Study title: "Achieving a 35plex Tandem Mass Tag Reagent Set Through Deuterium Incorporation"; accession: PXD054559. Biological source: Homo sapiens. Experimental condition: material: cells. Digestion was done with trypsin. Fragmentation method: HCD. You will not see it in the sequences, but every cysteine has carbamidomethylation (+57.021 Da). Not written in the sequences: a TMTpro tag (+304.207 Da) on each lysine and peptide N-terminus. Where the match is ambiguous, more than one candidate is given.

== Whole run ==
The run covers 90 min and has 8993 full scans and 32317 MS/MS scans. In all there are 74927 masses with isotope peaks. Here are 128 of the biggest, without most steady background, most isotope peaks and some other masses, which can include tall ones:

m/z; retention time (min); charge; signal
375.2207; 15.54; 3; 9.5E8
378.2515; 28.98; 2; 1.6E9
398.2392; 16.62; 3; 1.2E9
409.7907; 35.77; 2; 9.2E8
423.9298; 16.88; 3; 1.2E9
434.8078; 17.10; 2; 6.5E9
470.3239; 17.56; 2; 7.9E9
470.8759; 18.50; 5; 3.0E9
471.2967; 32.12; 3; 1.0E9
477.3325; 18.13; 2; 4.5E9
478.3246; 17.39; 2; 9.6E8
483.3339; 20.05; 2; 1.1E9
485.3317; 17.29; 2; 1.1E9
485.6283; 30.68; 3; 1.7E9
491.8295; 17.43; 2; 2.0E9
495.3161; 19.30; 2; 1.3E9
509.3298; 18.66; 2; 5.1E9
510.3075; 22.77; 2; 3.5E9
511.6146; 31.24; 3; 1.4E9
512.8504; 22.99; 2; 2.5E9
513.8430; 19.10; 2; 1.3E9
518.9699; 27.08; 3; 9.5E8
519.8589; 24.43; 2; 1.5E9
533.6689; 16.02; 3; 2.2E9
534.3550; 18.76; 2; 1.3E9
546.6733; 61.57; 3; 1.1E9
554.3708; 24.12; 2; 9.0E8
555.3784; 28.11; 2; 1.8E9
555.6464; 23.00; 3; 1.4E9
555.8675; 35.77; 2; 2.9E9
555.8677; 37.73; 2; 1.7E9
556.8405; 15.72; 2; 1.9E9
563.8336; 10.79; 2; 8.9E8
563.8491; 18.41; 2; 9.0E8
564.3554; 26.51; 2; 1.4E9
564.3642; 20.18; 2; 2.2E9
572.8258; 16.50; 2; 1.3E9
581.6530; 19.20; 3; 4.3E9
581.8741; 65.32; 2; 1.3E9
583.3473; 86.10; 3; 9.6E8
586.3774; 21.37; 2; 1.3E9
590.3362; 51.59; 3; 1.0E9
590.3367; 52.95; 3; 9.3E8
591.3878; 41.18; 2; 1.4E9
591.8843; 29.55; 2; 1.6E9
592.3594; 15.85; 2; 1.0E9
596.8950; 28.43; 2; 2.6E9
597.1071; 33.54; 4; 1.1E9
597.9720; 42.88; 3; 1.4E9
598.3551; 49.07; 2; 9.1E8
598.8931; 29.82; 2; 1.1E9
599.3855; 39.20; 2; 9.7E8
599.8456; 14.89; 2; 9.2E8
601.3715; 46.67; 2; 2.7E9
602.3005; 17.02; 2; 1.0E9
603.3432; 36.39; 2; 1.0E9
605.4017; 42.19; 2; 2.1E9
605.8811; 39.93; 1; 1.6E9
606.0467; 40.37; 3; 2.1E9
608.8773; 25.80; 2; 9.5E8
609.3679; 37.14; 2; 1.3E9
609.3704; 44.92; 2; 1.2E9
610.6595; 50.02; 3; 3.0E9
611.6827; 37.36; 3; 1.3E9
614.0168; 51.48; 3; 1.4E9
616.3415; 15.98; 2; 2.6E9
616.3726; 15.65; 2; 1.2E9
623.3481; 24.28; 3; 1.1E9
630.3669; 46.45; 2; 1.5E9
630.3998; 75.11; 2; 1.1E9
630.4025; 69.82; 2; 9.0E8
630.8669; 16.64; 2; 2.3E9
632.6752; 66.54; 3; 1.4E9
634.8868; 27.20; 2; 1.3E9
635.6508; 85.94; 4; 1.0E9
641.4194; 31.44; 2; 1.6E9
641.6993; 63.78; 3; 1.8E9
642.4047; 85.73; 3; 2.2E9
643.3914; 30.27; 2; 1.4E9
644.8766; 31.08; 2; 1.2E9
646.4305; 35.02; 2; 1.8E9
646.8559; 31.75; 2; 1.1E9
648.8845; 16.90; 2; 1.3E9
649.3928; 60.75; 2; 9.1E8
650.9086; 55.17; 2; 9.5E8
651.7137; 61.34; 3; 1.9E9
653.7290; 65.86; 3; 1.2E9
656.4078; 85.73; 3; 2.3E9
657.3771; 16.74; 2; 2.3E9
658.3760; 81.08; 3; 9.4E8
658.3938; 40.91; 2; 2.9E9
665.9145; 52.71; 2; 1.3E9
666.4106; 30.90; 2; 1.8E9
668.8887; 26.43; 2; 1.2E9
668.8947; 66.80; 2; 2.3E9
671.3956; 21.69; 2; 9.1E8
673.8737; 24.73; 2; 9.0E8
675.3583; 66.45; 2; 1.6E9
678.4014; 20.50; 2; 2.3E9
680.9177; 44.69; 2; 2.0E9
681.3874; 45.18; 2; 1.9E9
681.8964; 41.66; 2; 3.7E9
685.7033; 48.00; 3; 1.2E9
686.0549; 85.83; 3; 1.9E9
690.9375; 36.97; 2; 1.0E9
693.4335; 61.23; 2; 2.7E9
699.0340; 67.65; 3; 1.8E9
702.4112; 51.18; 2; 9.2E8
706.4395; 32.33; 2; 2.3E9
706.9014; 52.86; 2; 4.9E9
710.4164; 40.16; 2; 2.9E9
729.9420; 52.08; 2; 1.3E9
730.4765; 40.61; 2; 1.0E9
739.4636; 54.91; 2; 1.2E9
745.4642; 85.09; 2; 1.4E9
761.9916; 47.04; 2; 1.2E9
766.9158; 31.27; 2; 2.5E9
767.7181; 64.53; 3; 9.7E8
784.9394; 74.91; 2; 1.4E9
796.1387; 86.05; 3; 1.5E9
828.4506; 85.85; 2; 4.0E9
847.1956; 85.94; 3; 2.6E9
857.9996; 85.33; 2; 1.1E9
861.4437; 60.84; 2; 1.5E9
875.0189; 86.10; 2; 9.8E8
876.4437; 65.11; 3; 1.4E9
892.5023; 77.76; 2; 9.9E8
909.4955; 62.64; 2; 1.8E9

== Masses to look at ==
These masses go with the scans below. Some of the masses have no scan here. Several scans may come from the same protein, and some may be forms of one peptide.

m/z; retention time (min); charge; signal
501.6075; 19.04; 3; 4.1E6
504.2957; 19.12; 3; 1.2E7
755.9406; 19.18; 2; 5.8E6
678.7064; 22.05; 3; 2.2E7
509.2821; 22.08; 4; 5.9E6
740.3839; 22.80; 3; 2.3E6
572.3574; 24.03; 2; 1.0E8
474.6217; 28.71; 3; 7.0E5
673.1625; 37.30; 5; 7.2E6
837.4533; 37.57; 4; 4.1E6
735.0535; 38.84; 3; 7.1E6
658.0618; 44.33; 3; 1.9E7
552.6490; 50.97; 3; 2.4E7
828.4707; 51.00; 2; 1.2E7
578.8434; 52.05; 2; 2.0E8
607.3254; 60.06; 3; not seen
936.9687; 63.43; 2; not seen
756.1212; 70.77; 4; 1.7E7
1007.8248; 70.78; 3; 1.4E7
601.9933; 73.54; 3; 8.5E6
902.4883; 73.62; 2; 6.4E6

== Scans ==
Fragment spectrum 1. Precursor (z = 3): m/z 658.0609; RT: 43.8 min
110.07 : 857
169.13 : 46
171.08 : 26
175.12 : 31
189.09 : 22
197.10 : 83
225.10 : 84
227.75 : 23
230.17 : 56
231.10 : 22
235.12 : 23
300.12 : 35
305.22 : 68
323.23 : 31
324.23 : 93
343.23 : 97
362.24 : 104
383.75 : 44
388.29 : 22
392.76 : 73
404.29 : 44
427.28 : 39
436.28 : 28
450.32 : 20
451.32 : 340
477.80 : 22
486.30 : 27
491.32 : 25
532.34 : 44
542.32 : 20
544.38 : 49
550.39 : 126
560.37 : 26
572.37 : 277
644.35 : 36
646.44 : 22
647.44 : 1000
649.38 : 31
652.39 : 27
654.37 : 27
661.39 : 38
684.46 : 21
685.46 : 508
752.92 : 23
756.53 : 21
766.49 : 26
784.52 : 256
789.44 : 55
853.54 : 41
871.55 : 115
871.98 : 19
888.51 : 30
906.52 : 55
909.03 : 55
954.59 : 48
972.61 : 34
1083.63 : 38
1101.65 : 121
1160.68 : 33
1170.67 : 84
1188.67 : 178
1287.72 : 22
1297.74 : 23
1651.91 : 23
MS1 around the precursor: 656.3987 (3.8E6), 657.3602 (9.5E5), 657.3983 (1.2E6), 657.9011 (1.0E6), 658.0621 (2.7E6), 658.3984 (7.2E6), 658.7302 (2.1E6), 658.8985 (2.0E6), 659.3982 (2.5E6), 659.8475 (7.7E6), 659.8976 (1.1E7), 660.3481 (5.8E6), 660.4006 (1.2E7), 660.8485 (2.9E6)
Candidate peptides:
1) GPLLVSTESHPVK: 99%
Protein: Ribosomal RNA-processing protein 7 homolog A (RRP7A, Q9Y3A4)
Ion assignments: 110.07 -> H immonium | 171.08 -> internal ST-H2O | 189.09 -> internal ST | 197.10 -> internal SH-CO | 225.10 -> internal SH | 231.10 -> internal TE | 235.12 -> internal HP | 305.22 -> whole tag | 324.23 -> y3^2 | 362.24 -> b1 | 451.32 -> y1 | 544.38 -> a3 | 550.39 -> y2 | 572.37 -> b3 | 647.44 -> y3 | 652.39 -> precursor-NH3^3 | 654.37 -> b10-H2O^2 | 685.46 -> b4 | 756.53 -> a5 | 766.49 -> y4-H2O | 784.52 -> b5 | 853.54 -> b6-H2O | 871.55 -> b6 | 954.59 -> b7-H2O | 972.61 -> b7 | 1083.63 -> b8-H2O | 1101.65 -> b8 | 1160.68 -> a9 | 1170.67 -> b9-H2O | 1188.67 -> b9 | 1287.72 -> y9

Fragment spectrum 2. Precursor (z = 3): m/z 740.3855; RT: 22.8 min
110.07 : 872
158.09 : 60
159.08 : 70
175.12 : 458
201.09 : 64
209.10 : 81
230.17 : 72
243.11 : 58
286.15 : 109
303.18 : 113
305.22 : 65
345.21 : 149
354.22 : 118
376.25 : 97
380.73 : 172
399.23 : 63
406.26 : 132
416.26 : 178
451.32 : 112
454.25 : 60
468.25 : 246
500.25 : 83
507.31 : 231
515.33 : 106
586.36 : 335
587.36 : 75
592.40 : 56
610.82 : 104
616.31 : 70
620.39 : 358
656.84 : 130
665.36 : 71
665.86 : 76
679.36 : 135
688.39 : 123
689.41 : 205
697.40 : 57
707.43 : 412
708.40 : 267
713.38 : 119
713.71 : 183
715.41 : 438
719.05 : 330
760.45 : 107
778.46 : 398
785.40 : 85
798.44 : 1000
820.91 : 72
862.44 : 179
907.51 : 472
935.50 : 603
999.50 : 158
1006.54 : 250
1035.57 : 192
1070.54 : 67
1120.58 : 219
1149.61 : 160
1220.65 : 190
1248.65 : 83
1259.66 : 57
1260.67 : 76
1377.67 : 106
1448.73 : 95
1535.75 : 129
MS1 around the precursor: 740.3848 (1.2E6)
Candidate peptides:
1) TTLSAEQNAHM[+15.9949]EAVLQR: 99%
Protein: Putative ribosome-binding factor A, mitochondrial (RBFA, Q8N0V3)
Ion assignments: 110.07 -> H immonium | 158.09 -> y1-NH3 | 159.08 -> internal SA | 175.12 -> y1 | 201.09 -> internal AE | 209.10 -> internal AH | 243.11 -> internal QN | 286.15 -> y2-NH3 | 303.18 -> y2 | 305.22 -> whole tag | 399.23 -> y3-NH3 | 406.26 -> b1 | 416.26 -> y3 | 468.25 -> y8-CH4SO^2 | 500.25 -> y8^2 | 507.31 -> b2 | 515.33 -> y4 | 586.36 -> y5 | 592.40 -> a3 | 620.39 -> b3 | 679.36 -> b10^2 | 689.41 -> b4-H2O | 697.40 -> y6-H2O | 707.43 -> b4 | 715.41 -> y6 | 719.05 -> precursor-CH4SO^3 | 760.45 -> b5-H2O | 778.46 -> b5 | 798.44 -> y7-CH4SO | 862.44 -> y7 | 907.51 -> b6 | 935.50 -> y8-CH4SO | 999.50 -> y8 | 1006.54 -> y9-CH4SO | 1035.57 -> b7 | 1070.54 -> y9 | 1120.58 -> y10-CH4SO | 1149.61 -> b8 | 1220.65 -> b9 | 1248.65 -> y11-CH4SO | 1448.73 -> y13-CH4SO | 1535.75 -> y14-CH4SO

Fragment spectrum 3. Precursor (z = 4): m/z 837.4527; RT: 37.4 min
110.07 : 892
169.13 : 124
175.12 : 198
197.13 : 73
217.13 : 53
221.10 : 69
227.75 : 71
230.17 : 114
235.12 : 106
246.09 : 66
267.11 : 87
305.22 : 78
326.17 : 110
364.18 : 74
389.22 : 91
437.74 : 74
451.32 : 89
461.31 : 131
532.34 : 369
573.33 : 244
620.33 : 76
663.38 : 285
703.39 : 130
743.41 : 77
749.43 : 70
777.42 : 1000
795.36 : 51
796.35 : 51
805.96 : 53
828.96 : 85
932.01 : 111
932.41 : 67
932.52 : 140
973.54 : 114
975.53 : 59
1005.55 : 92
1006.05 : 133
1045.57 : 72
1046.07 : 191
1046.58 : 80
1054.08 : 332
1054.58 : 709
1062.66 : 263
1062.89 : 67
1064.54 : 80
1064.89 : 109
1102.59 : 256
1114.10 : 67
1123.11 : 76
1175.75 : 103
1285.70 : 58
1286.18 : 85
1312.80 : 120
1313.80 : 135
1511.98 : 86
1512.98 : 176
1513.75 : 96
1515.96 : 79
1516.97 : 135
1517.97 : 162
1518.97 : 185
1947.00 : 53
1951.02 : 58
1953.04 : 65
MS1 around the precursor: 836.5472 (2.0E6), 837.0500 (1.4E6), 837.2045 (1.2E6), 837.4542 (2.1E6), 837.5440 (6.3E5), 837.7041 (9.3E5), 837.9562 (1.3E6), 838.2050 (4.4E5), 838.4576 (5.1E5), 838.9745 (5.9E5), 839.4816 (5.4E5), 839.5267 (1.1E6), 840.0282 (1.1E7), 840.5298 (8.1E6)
Candidate peptides:
1) GVAMNPVEHPFGGGNHQHIGKPSTIR via the M+1 peak: 65%
2) GVAMNPVEHPFGGGN[+0.9840]HQHIGKPSTIR: 20%
3) anything else: 15%
Protein: Large ribosomal subunit protein uL2 (RPL8, P62917)
Ion assignments (first sequence): 110.07 -> H immonium | 169.13 -> internal PV-CO | 175.12 -> y1 | 197.13 -> internal PV | 235.12 -> internal HP | 246.09 -> internal MN | 267.11 -> internal EH | 305.22 -> whole tag | 326.17 -> internal PVE | 461.31 -> b2 | 532.34 -> b3 | 573.33 -> y5 | 620.33 -> b9^2 | 663.38 -> b4 | 749.43 -> a5 | 777.42 -> b5 | 932.01 -> y15^2 | 932.52 -> y15^2 isotope | 973.54 -> b7 | 1005.55 -> y16^2 | 1006.05 -> y16^2 isotope | 1045.57 -> y17-NH3^2 | 1046.07 -> y17-NH3^2 isotope | 1054.08 -> y17^2 | 1054.58 -> y17^2 isotope | 1062.66 -> y7 | 1102.59 -> b8 | 1114.10 -> y18-NH3^2 | 1175.75 -> y8 | 1312.80 -> y9 | 1313.80 -> y9 isotope

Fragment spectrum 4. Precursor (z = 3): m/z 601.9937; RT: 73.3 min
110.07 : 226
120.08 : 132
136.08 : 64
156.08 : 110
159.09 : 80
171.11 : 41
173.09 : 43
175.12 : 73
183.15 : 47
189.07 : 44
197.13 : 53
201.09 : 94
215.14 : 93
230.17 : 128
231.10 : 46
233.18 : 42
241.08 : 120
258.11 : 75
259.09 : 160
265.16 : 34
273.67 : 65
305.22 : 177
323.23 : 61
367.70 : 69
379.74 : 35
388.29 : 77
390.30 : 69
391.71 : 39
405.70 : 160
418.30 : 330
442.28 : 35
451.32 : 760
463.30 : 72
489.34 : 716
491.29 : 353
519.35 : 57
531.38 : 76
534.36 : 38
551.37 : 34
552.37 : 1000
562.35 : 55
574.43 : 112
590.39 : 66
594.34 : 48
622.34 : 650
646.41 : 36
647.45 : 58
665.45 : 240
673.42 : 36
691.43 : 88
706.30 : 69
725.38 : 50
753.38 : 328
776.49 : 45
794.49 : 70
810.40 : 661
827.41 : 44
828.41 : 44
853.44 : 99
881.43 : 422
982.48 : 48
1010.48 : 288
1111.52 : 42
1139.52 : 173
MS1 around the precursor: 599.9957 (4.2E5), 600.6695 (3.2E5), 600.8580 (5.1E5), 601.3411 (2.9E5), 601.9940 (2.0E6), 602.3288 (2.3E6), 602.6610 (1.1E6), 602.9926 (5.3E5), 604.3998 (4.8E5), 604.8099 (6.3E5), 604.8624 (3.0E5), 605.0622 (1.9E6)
Candidate peptides:
1) WMMGAEELTK: 99%
Protein: Receptor-type tyrosine-protein phosphatase F (PTPRF, P10586)
Ion assignments: 159.09 -> W immonium | 173.09 -> internal AE-CO | 189.07 -> internal MG | 197.13 -> internal LT-H2O | 201.09 -> internal AE | 215.14 -> internal LT | 231.10 -> internal EE-CO | 241.08 -> internal EE-H2O | 258.11 -> internal GAE | 259.09 -> internal EE | 305.22 -> whole tag | 451.32 -> y1 | 463.30 -> a1 | 491.29 -> b1 | 534.36 -> y2-H2O | 552.37 -> y2 | 594.34 -> a2 | 622.34 -> b2 | 665.45 -> y3 | 725.38 -> a3 | 753.38 -> b3 | 776.49 -> y4-H2O | 794.49 -> y4 | 810.40 -> b4 | 853.44 -> a5 | 881.43 -> b5 | 982.48 -> a6 | 1010.48 -> b6 | 1139.52 -> b7

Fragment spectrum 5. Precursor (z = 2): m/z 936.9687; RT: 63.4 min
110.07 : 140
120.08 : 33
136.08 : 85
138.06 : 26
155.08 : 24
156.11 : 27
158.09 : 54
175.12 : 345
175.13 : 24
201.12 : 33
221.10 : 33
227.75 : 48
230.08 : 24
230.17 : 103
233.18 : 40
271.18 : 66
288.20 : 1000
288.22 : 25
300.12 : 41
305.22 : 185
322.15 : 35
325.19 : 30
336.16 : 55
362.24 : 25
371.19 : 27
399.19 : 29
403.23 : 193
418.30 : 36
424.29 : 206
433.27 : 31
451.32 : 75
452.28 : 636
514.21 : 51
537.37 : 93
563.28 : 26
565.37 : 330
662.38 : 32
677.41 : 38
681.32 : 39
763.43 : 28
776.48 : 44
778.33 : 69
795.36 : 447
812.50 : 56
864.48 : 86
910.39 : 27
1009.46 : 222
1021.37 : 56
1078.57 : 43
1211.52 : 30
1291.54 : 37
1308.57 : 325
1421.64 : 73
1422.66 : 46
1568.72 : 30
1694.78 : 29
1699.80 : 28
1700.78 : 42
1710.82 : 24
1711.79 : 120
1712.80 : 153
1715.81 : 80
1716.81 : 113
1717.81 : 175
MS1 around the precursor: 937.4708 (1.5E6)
Candidate peptides:
1) FIPSDVDNYDDIR: 99%
Protein: Echinoderm microtubule-associated protein-like 4 (EML4, Q9HC35)
Ion assignments: 120.08 -> F immonium | 136.08 -> Y immonium | 158.09 -> y1-NH3 | 175.12 -> y1 | 230.08 -> internal DN | 271.18 -> y2-NH3 | 288.20 -> y2 | 300.12 -> internal PSD | 305.22 -> whole tag | 399.19 -> internal PSDV | 403.23 -> y3 | 424.29 -> a1 | 452.28 -> b1 | 514.21 -> internal PSDVD | 537.37 -> a2 | 565.37 -> b2 | 681.32 -> y5 | 778.33 -> y6-NH3 | 795.36 -> y6 | 864.48 -> b5 | 910.39 -> y7 | 1009.46 -> y8 | 1078.57 -> b7 | 1211.52 -> y10 | 1291.54 -> y11-NH3 | 1308.57 -> y11 | 1421.64 -> y12 | 1568.72 -> b11-NH3

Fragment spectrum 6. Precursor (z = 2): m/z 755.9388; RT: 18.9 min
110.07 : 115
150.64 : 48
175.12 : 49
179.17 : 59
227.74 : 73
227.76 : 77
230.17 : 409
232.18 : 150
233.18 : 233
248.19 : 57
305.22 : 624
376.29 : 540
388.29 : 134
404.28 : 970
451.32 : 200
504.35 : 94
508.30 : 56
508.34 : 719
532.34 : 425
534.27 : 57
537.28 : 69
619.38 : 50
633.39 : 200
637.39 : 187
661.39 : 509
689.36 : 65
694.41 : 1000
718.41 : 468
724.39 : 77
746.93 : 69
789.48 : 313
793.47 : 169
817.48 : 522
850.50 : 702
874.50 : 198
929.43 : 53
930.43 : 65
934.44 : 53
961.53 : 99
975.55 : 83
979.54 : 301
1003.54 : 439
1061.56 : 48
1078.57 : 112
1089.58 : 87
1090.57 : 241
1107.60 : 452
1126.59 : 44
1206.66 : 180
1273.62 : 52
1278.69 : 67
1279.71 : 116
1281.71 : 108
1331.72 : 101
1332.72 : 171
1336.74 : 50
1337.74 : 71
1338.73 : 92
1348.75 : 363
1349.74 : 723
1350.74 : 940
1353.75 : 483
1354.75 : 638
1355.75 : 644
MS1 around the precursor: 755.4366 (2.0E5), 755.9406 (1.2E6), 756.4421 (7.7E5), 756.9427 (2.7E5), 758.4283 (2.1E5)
Candidate peptides:
1) VQEGVGEGK: 99%
Protein: Suppressor of SWI4 1 homolog (PPAN, Q9NQ55)
Ion assignments: 305.22 -> whole tag | 376.29 -> a1 | 404.28 -> b1 | 451.32 -> y1 | 504.35 -> a2 | 508.34 -> y2 | 532.34 -> b2 | 619.38 -> y3-H2O | 633.39 -> a3 | 637.39 -> y3 | 661.39 -> b3 | 694.41 -> y4 | 718.41 -> b4 | 746.93 -> precursor-H2O^2 | 789.48 -> a5 | 793.47 -> y5 | 817.48 -> b5 | 850.50 -> y6 | 874.50 -> b6 | 961.53 -> y7-H2O | 975.55 -> a7 | 979.54 -> y7 | 1003.54 -> b7 | 1089.58 -> y8-H2O | 1090.57 -> y8-NH3 | 1107.60 -> y8

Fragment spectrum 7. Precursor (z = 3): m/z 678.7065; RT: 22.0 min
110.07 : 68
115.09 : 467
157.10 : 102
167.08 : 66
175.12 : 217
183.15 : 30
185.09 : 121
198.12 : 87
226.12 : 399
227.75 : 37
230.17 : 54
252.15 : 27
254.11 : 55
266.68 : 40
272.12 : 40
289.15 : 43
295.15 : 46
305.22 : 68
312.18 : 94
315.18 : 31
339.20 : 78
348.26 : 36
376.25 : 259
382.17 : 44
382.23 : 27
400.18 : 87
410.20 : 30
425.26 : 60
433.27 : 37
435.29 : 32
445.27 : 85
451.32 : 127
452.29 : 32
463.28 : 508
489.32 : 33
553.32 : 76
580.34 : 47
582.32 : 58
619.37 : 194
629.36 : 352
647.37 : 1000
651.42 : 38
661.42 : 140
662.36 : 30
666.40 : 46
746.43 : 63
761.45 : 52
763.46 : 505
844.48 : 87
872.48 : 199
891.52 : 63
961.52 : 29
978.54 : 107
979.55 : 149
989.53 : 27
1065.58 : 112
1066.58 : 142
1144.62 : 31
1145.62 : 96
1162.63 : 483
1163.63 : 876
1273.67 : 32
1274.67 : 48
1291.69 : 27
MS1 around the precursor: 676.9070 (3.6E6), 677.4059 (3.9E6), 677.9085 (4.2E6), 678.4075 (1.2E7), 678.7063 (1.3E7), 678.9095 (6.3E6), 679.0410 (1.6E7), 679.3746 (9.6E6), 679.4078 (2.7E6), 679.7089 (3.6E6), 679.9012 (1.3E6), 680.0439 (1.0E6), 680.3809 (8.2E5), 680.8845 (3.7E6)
Candidate peptides:
1) ASPSPQPSSQPLQIHR: 99%
Protein: Echinoderm microtubule-associated protein-like 4 (EML4, Q9HC35)
Ion assignments: 110.07 -> H immonium | 157.10 -> internal SP-CO | 167.08 -> internal SP-H2O | 175.12 -> y1 | 185.09 -> internal SP | 198.12 -> internal PQ-CO | 226.12 -> internal PQ | 254.11 -> internal SPS-H2O | 272.12 -> internal SPS | 295.15 -> y2-NH3 | 305.22 -> whole tag | 312.18 -> y2 | 339.20 -> internal QPL | 348.26 -> a1 | 376.25 -> b1 | 382.23 -> y6^2 | 400.18 -> internal QPSS | 410.20 -> internal PSPQ | 425.26 -> y3 | 435.29 -> a2 | 445.27 -> b2-H2O | 452.29 -> internal PLQI | 463.28 -> b2 | 553.32 -> y4 | 619.37 -> a4 | 629.36 -> b4-H2O | 647.37 -> b4 | 666.40 -> y5 | 746.43 -> y6-NH3 | 763.46 -> y6 | 844.48 -> a6 | 872.48 -> b6 | 891.52 -> y7 | 961.52 -> y8-NH3 | 978.54 -> y8 | 1065.58 -> y9 | 1066.58 -> y9 isotope | 1144.62 -> y10-H2O | 1145.62 -> y10-NH3 | 1162.63 -> y10 | 1273.67 -> y11-NH3 | 1274.67 -> y11-NH3 isotope

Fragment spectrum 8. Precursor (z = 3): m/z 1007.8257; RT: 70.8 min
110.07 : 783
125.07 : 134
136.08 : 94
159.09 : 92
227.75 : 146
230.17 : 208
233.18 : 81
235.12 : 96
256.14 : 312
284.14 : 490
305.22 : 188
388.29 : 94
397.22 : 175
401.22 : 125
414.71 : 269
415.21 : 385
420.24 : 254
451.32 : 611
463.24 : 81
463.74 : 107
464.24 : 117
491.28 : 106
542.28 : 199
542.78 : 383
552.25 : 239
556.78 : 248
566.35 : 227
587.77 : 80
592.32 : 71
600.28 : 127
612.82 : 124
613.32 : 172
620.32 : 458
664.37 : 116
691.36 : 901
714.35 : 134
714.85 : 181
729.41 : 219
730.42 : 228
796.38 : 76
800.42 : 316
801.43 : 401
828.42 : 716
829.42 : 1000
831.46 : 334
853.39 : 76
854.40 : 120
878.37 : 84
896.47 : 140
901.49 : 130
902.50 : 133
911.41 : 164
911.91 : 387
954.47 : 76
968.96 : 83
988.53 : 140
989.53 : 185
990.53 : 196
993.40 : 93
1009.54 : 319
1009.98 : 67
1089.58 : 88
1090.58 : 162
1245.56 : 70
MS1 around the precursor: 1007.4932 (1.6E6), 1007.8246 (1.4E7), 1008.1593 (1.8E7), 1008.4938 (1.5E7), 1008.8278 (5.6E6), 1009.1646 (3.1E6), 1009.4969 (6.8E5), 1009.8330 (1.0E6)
Candidate peptides:
1) DAEAHPWLSDYDDLTSATYDK: 99%
Protein: Peroxisomal targeting signal 1 receptor (PEX5, P50542)
Ion assignments: 110.07 -> H immonium | 136.08 -> Y immonium | 159.09 -> W immonium | 305.22 -> whole tag | 397.22 -> internal PWL | 414.71 -> b5^2 | 420.24 -> b1 | 451.32 -> y1 | 463.24 -> b6^2 | 491.28 -> b2 | 566.35 -> y2 | 592.32 -> a3 | 612.82 -> b8^2 | 613.32 -> b8^2 isotope | 620.32 -> b3 | 691.36 -> b4 | 729.41 -> y3 | 800.42 -> a5 | 828.42 -> b5 | 901.49 -> y5 | 902.50 -> y5 isotope | 988.53 -> y6 | 1089.58 -> y7

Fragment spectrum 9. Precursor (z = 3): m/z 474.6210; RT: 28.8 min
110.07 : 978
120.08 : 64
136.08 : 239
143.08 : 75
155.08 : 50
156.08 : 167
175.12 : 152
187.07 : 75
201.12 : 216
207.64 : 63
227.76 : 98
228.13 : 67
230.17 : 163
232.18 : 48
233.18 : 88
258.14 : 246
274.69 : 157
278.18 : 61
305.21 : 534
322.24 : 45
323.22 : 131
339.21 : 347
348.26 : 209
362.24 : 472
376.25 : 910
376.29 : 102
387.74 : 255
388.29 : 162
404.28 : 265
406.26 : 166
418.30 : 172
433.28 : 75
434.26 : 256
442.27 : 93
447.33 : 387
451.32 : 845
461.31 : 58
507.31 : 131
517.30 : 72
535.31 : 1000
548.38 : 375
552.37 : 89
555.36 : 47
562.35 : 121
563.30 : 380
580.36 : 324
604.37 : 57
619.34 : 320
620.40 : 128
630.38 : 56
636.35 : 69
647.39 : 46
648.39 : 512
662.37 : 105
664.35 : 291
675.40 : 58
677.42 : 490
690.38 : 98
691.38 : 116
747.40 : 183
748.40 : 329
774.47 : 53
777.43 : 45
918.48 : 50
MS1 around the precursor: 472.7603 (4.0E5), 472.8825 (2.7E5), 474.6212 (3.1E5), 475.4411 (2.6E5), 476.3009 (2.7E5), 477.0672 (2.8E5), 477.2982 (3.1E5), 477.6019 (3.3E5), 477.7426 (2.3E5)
Candidate peptides:
1) TELPPEK: 98%
Protein: Echinoderm microtubule-associated protein-like 4 (EML4, Q9HC35)
Ion assignments: 305.21 -> whole tag | 339.21 -> y3^2 | 387.74 -> y4^2 | 406.26 -> b1 | 451.32 -> y1 | 507.31 -> a2 | 517.30 -> b2-H2O | 535.31 -> b2 | 562.35 -> y2-H2O | 580.36 -> y2 | 620.40 -> a3 | 630.38 -> b3-H2O | 648.39 -> b3 | 677.42 -> y3 | 774.47 -> y4

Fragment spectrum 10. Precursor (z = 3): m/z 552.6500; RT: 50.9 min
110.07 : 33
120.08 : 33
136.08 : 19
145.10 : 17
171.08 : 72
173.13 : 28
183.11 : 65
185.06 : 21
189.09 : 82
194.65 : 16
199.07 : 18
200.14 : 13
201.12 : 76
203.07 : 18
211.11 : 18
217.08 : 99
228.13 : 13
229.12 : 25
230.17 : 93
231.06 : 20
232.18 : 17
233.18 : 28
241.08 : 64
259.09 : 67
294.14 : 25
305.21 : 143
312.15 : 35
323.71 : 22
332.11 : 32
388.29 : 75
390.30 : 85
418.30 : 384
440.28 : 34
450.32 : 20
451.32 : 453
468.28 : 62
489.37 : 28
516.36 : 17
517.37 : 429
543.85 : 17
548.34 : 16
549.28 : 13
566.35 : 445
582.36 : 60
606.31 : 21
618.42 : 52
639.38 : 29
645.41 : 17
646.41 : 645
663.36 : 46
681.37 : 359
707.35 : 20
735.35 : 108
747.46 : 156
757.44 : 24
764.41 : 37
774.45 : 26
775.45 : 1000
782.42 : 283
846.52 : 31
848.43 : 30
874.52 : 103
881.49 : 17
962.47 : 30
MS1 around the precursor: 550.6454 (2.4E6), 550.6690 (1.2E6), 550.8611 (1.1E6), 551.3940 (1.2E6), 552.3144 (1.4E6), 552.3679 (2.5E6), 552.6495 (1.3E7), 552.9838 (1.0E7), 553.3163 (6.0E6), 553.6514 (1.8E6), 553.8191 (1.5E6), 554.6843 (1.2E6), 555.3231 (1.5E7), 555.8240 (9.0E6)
Candidate peptides:
1) LVEEVTDDK: 99%
Protein: Guanosine-3',5'-bis(diphosphate) 3'-pyrophosphohydrolase MESH1 (HDDC3, Q8N4P3)
Ion assignments: 173.13 -> internal VT-CO | 183.11 -> internal VT-H2O | 189.09 -> internal TD-CO | 199.07 -> internal TD-H2O | 201.12 -> internal VT | 203.07 -> internal DD-CO | 211.11 -> internal VE-H2O | 217.08 -> internal TD | 229.12 -> internal VE | 231.06 -> internal DD | 241.08 -> internal EE-H2O | 259.09 -> internal EE | 305.21 -> whole tag | 332.11 -> internal TDD | 390.30 -> a1 | 418.30 -> b1 | 451.32 -> y1 | 489.37 -> a2 | 517.37 -> b2 | 548.34 -> y2-H2O | 566.35 -> y2 | 618.42 -> a3 | 646.41 -> b3 | 663.36 -> y3-H2O | 681.37 -> y3 | 747.46 -> a4 | 757.44 -> b4-H2O | 764.41 -> y4-H2O | 775.45 -> b4 | 782.42 -> y4 | 846.52 -> a5 | 874.52 -> b5 | 881.49 -> y5

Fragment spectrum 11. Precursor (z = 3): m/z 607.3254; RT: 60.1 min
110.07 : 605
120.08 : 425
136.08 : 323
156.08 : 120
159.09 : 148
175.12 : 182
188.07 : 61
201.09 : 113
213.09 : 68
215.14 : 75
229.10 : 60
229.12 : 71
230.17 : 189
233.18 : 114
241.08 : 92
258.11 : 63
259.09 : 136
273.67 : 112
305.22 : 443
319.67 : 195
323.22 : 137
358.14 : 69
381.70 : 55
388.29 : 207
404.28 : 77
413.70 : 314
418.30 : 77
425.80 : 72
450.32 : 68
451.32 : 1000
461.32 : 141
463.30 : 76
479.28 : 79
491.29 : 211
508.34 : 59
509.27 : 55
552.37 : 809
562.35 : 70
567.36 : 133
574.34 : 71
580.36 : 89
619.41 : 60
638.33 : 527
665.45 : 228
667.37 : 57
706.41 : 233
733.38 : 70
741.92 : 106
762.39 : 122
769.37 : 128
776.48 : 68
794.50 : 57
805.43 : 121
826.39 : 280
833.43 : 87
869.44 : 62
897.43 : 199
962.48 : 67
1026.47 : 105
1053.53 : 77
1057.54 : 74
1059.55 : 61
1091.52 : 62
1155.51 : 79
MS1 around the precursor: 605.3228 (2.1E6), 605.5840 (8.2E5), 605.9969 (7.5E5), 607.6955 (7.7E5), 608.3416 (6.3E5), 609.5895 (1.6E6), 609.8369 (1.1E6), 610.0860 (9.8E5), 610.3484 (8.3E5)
Compared with scan 4, this peptide measures about 16.00 Da heavier. Recurring here: scan 4's b1, y1, y2, y3 and y4. Shifted by that mass: scan 4's b2 to 638.33, b3 to 769.37, b4 to 826.39, b5 to 897.43, b6 to 1026.47.
Candidate peptides:
1) WM[+15.9949]MGAEELTK: 99%
Protein: Receptor-type tyrosine-protein phosphatase F (PTPRF, P10586)
Ion assignments: 159.09 -> W immonium | 258.11 -> internal GAE | 305.22 -> whole tag | 451.32 -> y1 | 463.30 -> a1 | 491.29 -> b1 | 552.37 -> y2 | 574.34 -> b2-CH4SO | 638.33 -> b2 | 665.45 -> y3 | 762.39 -> b4-CH4SO | 769.37 -> b3 | 794.50 -> y4 | 826.39 -> b4 | 833.43 -> b5-CH4SO | 869.44 -> a5 | 897.43 -> b5 | 962.48 -> b6-CH4SO | 1026.47 -> b6 | 1091.52 -> b7-CH4SO | 1155.51 -> b7

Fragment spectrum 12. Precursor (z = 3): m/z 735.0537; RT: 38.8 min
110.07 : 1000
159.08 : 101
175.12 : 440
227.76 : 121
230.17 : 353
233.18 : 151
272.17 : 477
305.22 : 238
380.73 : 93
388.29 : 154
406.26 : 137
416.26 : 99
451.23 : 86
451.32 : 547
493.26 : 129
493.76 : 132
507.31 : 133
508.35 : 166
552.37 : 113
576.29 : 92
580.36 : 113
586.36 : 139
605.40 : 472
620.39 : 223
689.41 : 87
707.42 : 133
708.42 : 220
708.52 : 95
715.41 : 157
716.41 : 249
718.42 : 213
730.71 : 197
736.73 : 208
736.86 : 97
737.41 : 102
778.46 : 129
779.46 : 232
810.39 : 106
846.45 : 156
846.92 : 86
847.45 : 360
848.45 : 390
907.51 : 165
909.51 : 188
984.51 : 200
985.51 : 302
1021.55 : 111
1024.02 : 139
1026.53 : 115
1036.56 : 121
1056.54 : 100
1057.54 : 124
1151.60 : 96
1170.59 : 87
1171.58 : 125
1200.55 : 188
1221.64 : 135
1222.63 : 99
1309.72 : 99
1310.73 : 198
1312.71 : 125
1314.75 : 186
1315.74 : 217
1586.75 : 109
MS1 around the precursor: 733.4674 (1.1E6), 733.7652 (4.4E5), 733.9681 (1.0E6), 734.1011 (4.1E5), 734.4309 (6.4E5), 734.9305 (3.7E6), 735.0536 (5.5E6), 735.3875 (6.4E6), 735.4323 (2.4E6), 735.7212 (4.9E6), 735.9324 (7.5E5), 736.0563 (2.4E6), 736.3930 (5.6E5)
Compared with scan 2, the neutral mass is about 16.00 Da lighter. Shared peaks include that scan's b3, b4, b5, b6, y1, y3, y5 and y6. Shifted by that mass: scan 2's y7 to 846.45.
Candidate peptides:
1) TTLSAEQNAHMEAVLQR: 99%
Protein: Putative ribosome-binding factor A, mitochondrial (RBFA, Q8N0V3)
Ion assignments: 110.07 -> H immonium | 175.12 -> y1 | 305.22 -> whole tag | 406.26 -> b1 | 416.26 -> y3 | 507.31 -> b2 | 586.36 -> y5 | 620.39 -> b3 | 689.41 -> b4-H2O | 707.42 -> b4 | 715.41 -> y6 | 778.46 -> b5 | 846.45 -> y7 | 907.51 -> b6

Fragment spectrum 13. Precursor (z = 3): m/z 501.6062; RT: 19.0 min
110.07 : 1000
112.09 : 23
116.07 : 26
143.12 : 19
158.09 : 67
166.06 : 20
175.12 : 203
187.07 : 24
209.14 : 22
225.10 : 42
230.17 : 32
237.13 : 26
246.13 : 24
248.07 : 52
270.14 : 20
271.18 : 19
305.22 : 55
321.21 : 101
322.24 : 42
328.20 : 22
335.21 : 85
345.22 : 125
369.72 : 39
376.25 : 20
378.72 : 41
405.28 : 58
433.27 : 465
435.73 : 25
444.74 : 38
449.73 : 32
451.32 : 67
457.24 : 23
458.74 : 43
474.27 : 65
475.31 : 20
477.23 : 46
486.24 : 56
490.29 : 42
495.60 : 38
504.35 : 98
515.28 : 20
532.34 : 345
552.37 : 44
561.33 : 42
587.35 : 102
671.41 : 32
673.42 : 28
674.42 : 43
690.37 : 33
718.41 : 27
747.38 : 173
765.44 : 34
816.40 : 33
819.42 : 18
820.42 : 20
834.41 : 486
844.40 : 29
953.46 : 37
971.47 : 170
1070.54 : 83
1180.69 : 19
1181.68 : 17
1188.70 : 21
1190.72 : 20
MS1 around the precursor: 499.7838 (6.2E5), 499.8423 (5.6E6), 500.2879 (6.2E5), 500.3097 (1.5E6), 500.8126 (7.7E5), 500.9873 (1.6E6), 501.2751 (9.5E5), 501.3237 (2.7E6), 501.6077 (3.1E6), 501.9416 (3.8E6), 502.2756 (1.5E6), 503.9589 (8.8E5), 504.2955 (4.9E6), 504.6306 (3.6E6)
Candidate peptides:
1) QVHSCLEGLR: 99%
Protein: Mitochondrial potassium channel (CCDC51, Q96ER9)
Ion assignments: 110.07 -> H immonium | 112.09 -> R-NH3 immonium | 158.09 -> y1-NH3 | 175.12 -> y1 | 187.07 -> internal EG | 209.14 -> internal VH-CO | 225.10 -> internal HS | 237.13 -> internal VH | 248.07 -> internal SC | 271.18 -> y2-NH3 | 305.22 -> whole tag | 328.20 -> y3-NH3 | 335.21 -> b3^2 | 345.22 -> y3 | 369.72 -> b4-H2O^2 | 378.72 -> b4^2 | 405.28 -> a1 | 433.27 -> b1 | 449.73 -> b5-H2O^2 | 457.24 -> y4-NH3 | 458.74 -> b5^2 | 474.27 -> y4 | 477.23 -> y8-H2O^2 | 486.24 -> y8^2 | 495.60 -> precursor-H2O^3 | 504.35 -> a2 | 515.28 -> b6^2 | 532.34 -> b2 | 587.35 -> y5 | 747.38 -> y6 | 816.40 -> y7-H2O | 834.41 -> y7 | 953.46 -> y8-H2O | 971.47 -> y8 | 1070.54 -> y9

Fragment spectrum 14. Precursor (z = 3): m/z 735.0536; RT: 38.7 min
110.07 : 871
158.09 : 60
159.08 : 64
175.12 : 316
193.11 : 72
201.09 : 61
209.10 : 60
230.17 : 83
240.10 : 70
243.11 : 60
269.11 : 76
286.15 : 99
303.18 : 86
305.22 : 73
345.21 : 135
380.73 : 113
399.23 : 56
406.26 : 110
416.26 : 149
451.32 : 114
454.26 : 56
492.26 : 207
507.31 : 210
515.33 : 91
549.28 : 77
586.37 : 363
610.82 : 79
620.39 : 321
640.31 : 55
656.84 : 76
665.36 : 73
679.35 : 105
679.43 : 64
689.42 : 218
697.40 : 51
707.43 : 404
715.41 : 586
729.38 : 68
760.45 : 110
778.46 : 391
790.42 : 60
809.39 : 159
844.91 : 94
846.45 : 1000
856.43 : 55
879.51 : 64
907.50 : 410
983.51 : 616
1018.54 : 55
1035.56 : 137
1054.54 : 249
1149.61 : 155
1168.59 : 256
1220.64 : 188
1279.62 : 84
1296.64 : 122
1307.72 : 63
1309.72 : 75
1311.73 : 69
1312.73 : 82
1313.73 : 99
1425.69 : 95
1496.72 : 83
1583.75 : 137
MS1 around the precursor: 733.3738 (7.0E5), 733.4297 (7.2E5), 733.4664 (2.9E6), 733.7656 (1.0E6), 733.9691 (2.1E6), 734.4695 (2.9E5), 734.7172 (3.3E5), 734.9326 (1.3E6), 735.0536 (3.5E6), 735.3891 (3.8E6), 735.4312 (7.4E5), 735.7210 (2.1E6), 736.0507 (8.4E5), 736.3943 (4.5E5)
Same precursor as scan 12 and at about the same time. The peaks in common include scan 12's b4, b5, b6, y1, y3, y5, y6 and y7.
Candidate peptides:
1) TTLSAEQNAHMEAVLQR: 99%
Protein: Putative ribosome-binding factor A, mitochondrial (RBFA, Q8N0V3)
Ion assignments: 110.07 -> H immonium | 158.09 -> y1-NH3 | 159.08 -> internal SA | 175.12 -> y1 | 201.09 -> internal AE | 209.10 -> internal AH | 243.11 -> internal QN | 269.11 -> internal HM | 286.15 -> y2-NH3 | 303.18 -> y2 | 305.22 -> whole tag | 399.23 -> y3-NH3 | 406.26 -> b1 | 416.26 -> y3 | 492.26 -> y8^2 | 507.31 -> b2 | 515.33 -> y4 | 586.37 -> y5 | 620.39 -> b3 | 640.31 -> y11-NH3^2 | 679.35 -> b10^2 | 679.43 -> a4 | 689.42 -> b4-H2O | 697.40 -> y6-H2O | 707.43 -> b4 | 715.41 -> y6 | 729.38 -> precursor-NH3^3 | 760.45 -> b5-H2O | 778.46 -> b5 | 809.39 -> b12^2 | 844.91 -> b13^2 | 846.45 -> y7 | 879.51 -> a6 | 907.50 -> b6 | 983.51 -> y8 | 1018.54 -> b7-NH3 | 1035.56 -> b7 | 1054.54 -> y9 | 1149.61 -> b8 | 1168.59 -> y10 | 1220.64 -> b9 | 1279.62 -> y11-NH3 | 1296.64 -> y11 | 1425.69 -> y12 | 1496.72 -> y13 | 1583.75 -> y14

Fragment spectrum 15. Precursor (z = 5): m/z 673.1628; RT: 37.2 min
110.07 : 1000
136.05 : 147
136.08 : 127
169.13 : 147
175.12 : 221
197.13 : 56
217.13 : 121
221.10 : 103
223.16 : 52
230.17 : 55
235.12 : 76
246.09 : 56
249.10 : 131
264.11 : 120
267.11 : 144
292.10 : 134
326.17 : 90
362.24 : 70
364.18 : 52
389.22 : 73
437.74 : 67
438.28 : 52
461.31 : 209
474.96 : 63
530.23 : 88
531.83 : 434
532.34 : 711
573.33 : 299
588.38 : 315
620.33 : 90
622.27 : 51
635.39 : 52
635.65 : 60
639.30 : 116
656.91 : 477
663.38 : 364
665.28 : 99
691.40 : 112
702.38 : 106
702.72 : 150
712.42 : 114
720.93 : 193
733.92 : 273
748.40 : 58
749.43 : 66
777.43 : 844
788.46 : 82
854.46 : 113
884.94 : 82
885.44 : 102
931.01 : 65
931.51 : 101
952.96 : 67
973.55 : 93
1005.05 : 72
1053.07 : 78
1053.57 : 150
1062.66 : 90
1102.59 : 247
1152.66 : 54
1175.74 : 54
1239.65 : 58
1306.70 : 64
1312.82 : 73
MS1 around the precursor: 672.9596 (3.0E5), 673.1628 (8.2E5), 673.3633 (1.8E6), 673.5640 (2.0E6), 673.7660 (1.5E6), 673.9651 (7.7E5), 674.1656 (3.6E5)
Candidate peptides:
1) GVAMNPVEHPFGGGNH[+15.9949]QHIGKPSTIR: 90%
2) GVAMNPVEHP[+15.9949]FGGGNHQHIGKPSTIR: 5%
Positional isomers that this scan does not fully resolve.
Protein: Large ribosomal subunit protein uL2 (RPL8, P62917)
Ion assignments (first sequence): 110.07 -> H immonium | 169.13 -> internal PV-CO | 175.12 -> y1 | 197.13 -> internal PV | 235.12 -> internal HP | 246.09 -> internal MN | 249.10 -> internal EH-H2O | 267.11 -> internal EH | 326.17 -> internal PVE | 362.24 -> b1 | 438.28 -> y9^3 | 461.31 -> b2 | 530.23 -> internal PFGGGN | 531.83 -> y7^2 | 532.34 -> b3 | 573.33 -> y5 | 588.38 -> y8^2 | 620.33 -> b9^2 | 635.39 -> a4 | 656.91 -> y9^2 | 663.38 -> b4 | 712.42 -> y10-NH3^2 | 720.93 -> y10^2 | 749.43 -> a5 | 777.43 -> b5 | 788.46 -> y11-H2O^2 | 884.94 -> b15^2 | 885.44 -> b15^2 isotope | 931.01 -> y15-H2O^2 | 931.51 -> y15-NH3^2 | 952.96 -> b16-NH3^2 | 973.55 -> b7 | 1005.05 -> y16-NH3^2 | 1053.07 -> y17-H2O^2 | 1053.57 -> y17-NH3^2 | 1062.66 -> y7 | 1102.59 -> b8 | 1175.74 -> y8 | 1239.65 -> b9

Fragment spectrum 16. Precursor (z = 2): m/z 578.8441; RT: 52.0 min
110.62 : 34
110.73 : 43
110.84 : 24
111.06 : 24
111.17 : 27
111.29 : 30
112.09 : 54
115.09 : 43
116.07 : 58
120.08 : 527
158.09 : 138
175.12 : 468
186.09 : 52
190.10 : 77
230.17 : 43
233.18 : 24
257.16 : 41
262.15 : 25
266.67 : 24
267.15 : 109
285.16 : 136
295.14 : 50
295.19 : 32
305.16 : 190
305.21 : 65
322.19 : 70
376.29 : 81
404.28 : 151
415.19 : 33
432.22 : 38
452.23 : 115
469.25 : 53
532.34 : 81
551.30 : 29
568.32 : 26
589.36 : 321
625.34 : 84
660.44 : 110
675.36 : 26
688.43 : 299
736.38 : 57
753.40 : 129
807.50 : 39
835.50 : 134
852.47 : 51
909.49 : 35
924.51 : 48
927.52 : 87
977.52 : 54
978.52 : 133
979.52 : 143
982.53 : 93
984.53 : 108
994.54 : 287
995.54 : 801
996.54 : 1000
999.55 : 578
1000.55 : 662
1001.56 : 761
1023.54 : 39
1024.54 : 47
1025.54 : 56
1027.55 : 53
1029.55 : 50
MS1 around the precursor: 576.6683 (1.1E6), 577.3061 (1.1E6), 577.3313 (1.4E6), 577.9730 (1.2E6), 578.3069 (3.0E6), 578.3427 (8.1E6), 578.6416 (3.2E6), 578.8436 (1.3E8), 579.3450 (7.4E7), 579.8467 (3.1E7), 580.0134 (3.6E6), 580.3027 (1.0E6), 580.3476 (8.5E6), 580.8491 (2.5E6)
Candidate peptides:
1) VQGVFFR: 99%
Protein: Acylphosphatase-1 (ACYP1, P07311)
Ion assignments: 112.09 -> R-NH3 immonium | 120.08 -> F immonium | 158.09 -> y1-NH3 | 175.12 -> y1 | 285.16 -> internal QGV | 305.16 -> y2-NH3 | 305.21 -> whole tag | 322.19 -> y2 | 376.29 -> a1 | 404.28 -> b1 | 432.22 -> internal QGVF | 452.23 -> y3-NH3 | 469.25 -> y3 | 532.34 -> b2 | 551.30 -> y4-NH3 | 568.32 -> y4 | 589.36 -> b3 | 625.34 -> y5 | 660.44 -> a4 | 688.43 -> b4 | 736.38 -> y6-NH3 | 753.40 -> y6 | 807.50 -> a5 | 835.50 -> b5

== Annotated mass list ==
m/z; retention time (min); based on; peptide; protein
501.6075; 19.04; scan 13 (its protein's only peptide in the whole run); QVHSCLEGLR; CCDC51 (rests on one peptide)
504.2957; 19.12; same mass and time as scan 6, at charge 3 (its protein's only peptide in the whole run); VQEGVGEGK; PPAN (rests on one peptide)
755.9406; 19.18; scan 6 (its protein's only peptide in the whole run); VQEGVGEGK; PPAN (rests on one peptide)
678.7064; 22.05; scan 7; ASPSPQPSSQPLQIHR; EML4
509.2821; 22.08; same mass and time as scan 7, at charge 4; ASPSPQPSSQPLQIHR; EML4
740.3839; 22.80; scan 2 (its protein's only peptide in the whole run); TTLSAEQNAHM[+15.9949]EAVLQR; RBFA (rests on one peptide)
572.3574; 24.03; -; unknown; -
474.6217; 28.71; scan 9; TELPPEK; EML4
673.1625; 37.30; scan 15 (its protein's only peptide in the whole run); GVAMNPVEHPFGGGNH[+15.9949]QHIGKPSTIR (site uncertain); RPL8 (rests on one peptide)
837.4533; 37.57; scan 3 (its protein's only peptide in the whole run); GVAMNPVEHPFGGGNHQHIGKPSTIR via the M+1 peak (modification uncertain); RPL8 (rests on one peptide)
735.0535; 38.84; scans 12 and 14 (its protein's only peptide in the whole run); TTLSAEQNAHMEAVLQR; RBFA (rests on one peptide)
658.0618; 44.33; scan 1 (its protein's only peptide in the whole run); GPLLVSTESHPVK; RRP7A (rests on one peptide)
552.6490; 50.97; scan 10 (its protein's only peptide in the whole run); LVEEVTDDK; HDDC3 (rests on one peptide)
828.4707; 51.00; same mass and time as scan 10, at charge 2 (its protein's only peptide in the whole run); LVEEVTDDK; HDDC3 (rests on one peptide)
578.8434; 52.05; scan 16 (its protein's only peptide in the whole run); VQGVFFR; ACYP1 (rests on one peptide)
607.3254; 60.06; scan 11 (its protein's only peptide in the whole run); WM[+15.9949]MGAEELTK; PTPRF (rests on one peptide)
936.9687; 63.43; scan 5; FIPSDVDNYDDIR; EML4
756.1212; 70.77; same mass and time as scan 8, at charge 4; DAEAHPWLSDYDDLTSATYDK; PEX5
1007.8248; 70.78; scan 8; DAEAHPWLSDYDDLTSATYDK; PEX5
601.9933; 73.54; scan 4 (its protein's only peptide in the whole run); WMMGAEELTK; PTPRF (rests on one peptide)
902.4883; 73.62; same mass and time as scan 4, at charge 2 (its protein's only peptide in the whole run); WMMGAEELTK; PTPRF (rests on one peptide)

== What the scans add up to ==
- Scans 5, 7 and 9: 3 peptides of Echinoderm microtubule-associated protein-like 4 (EML4, Q9HC35). These scans cover residues 143-158 and 239-258 of its 981 residues.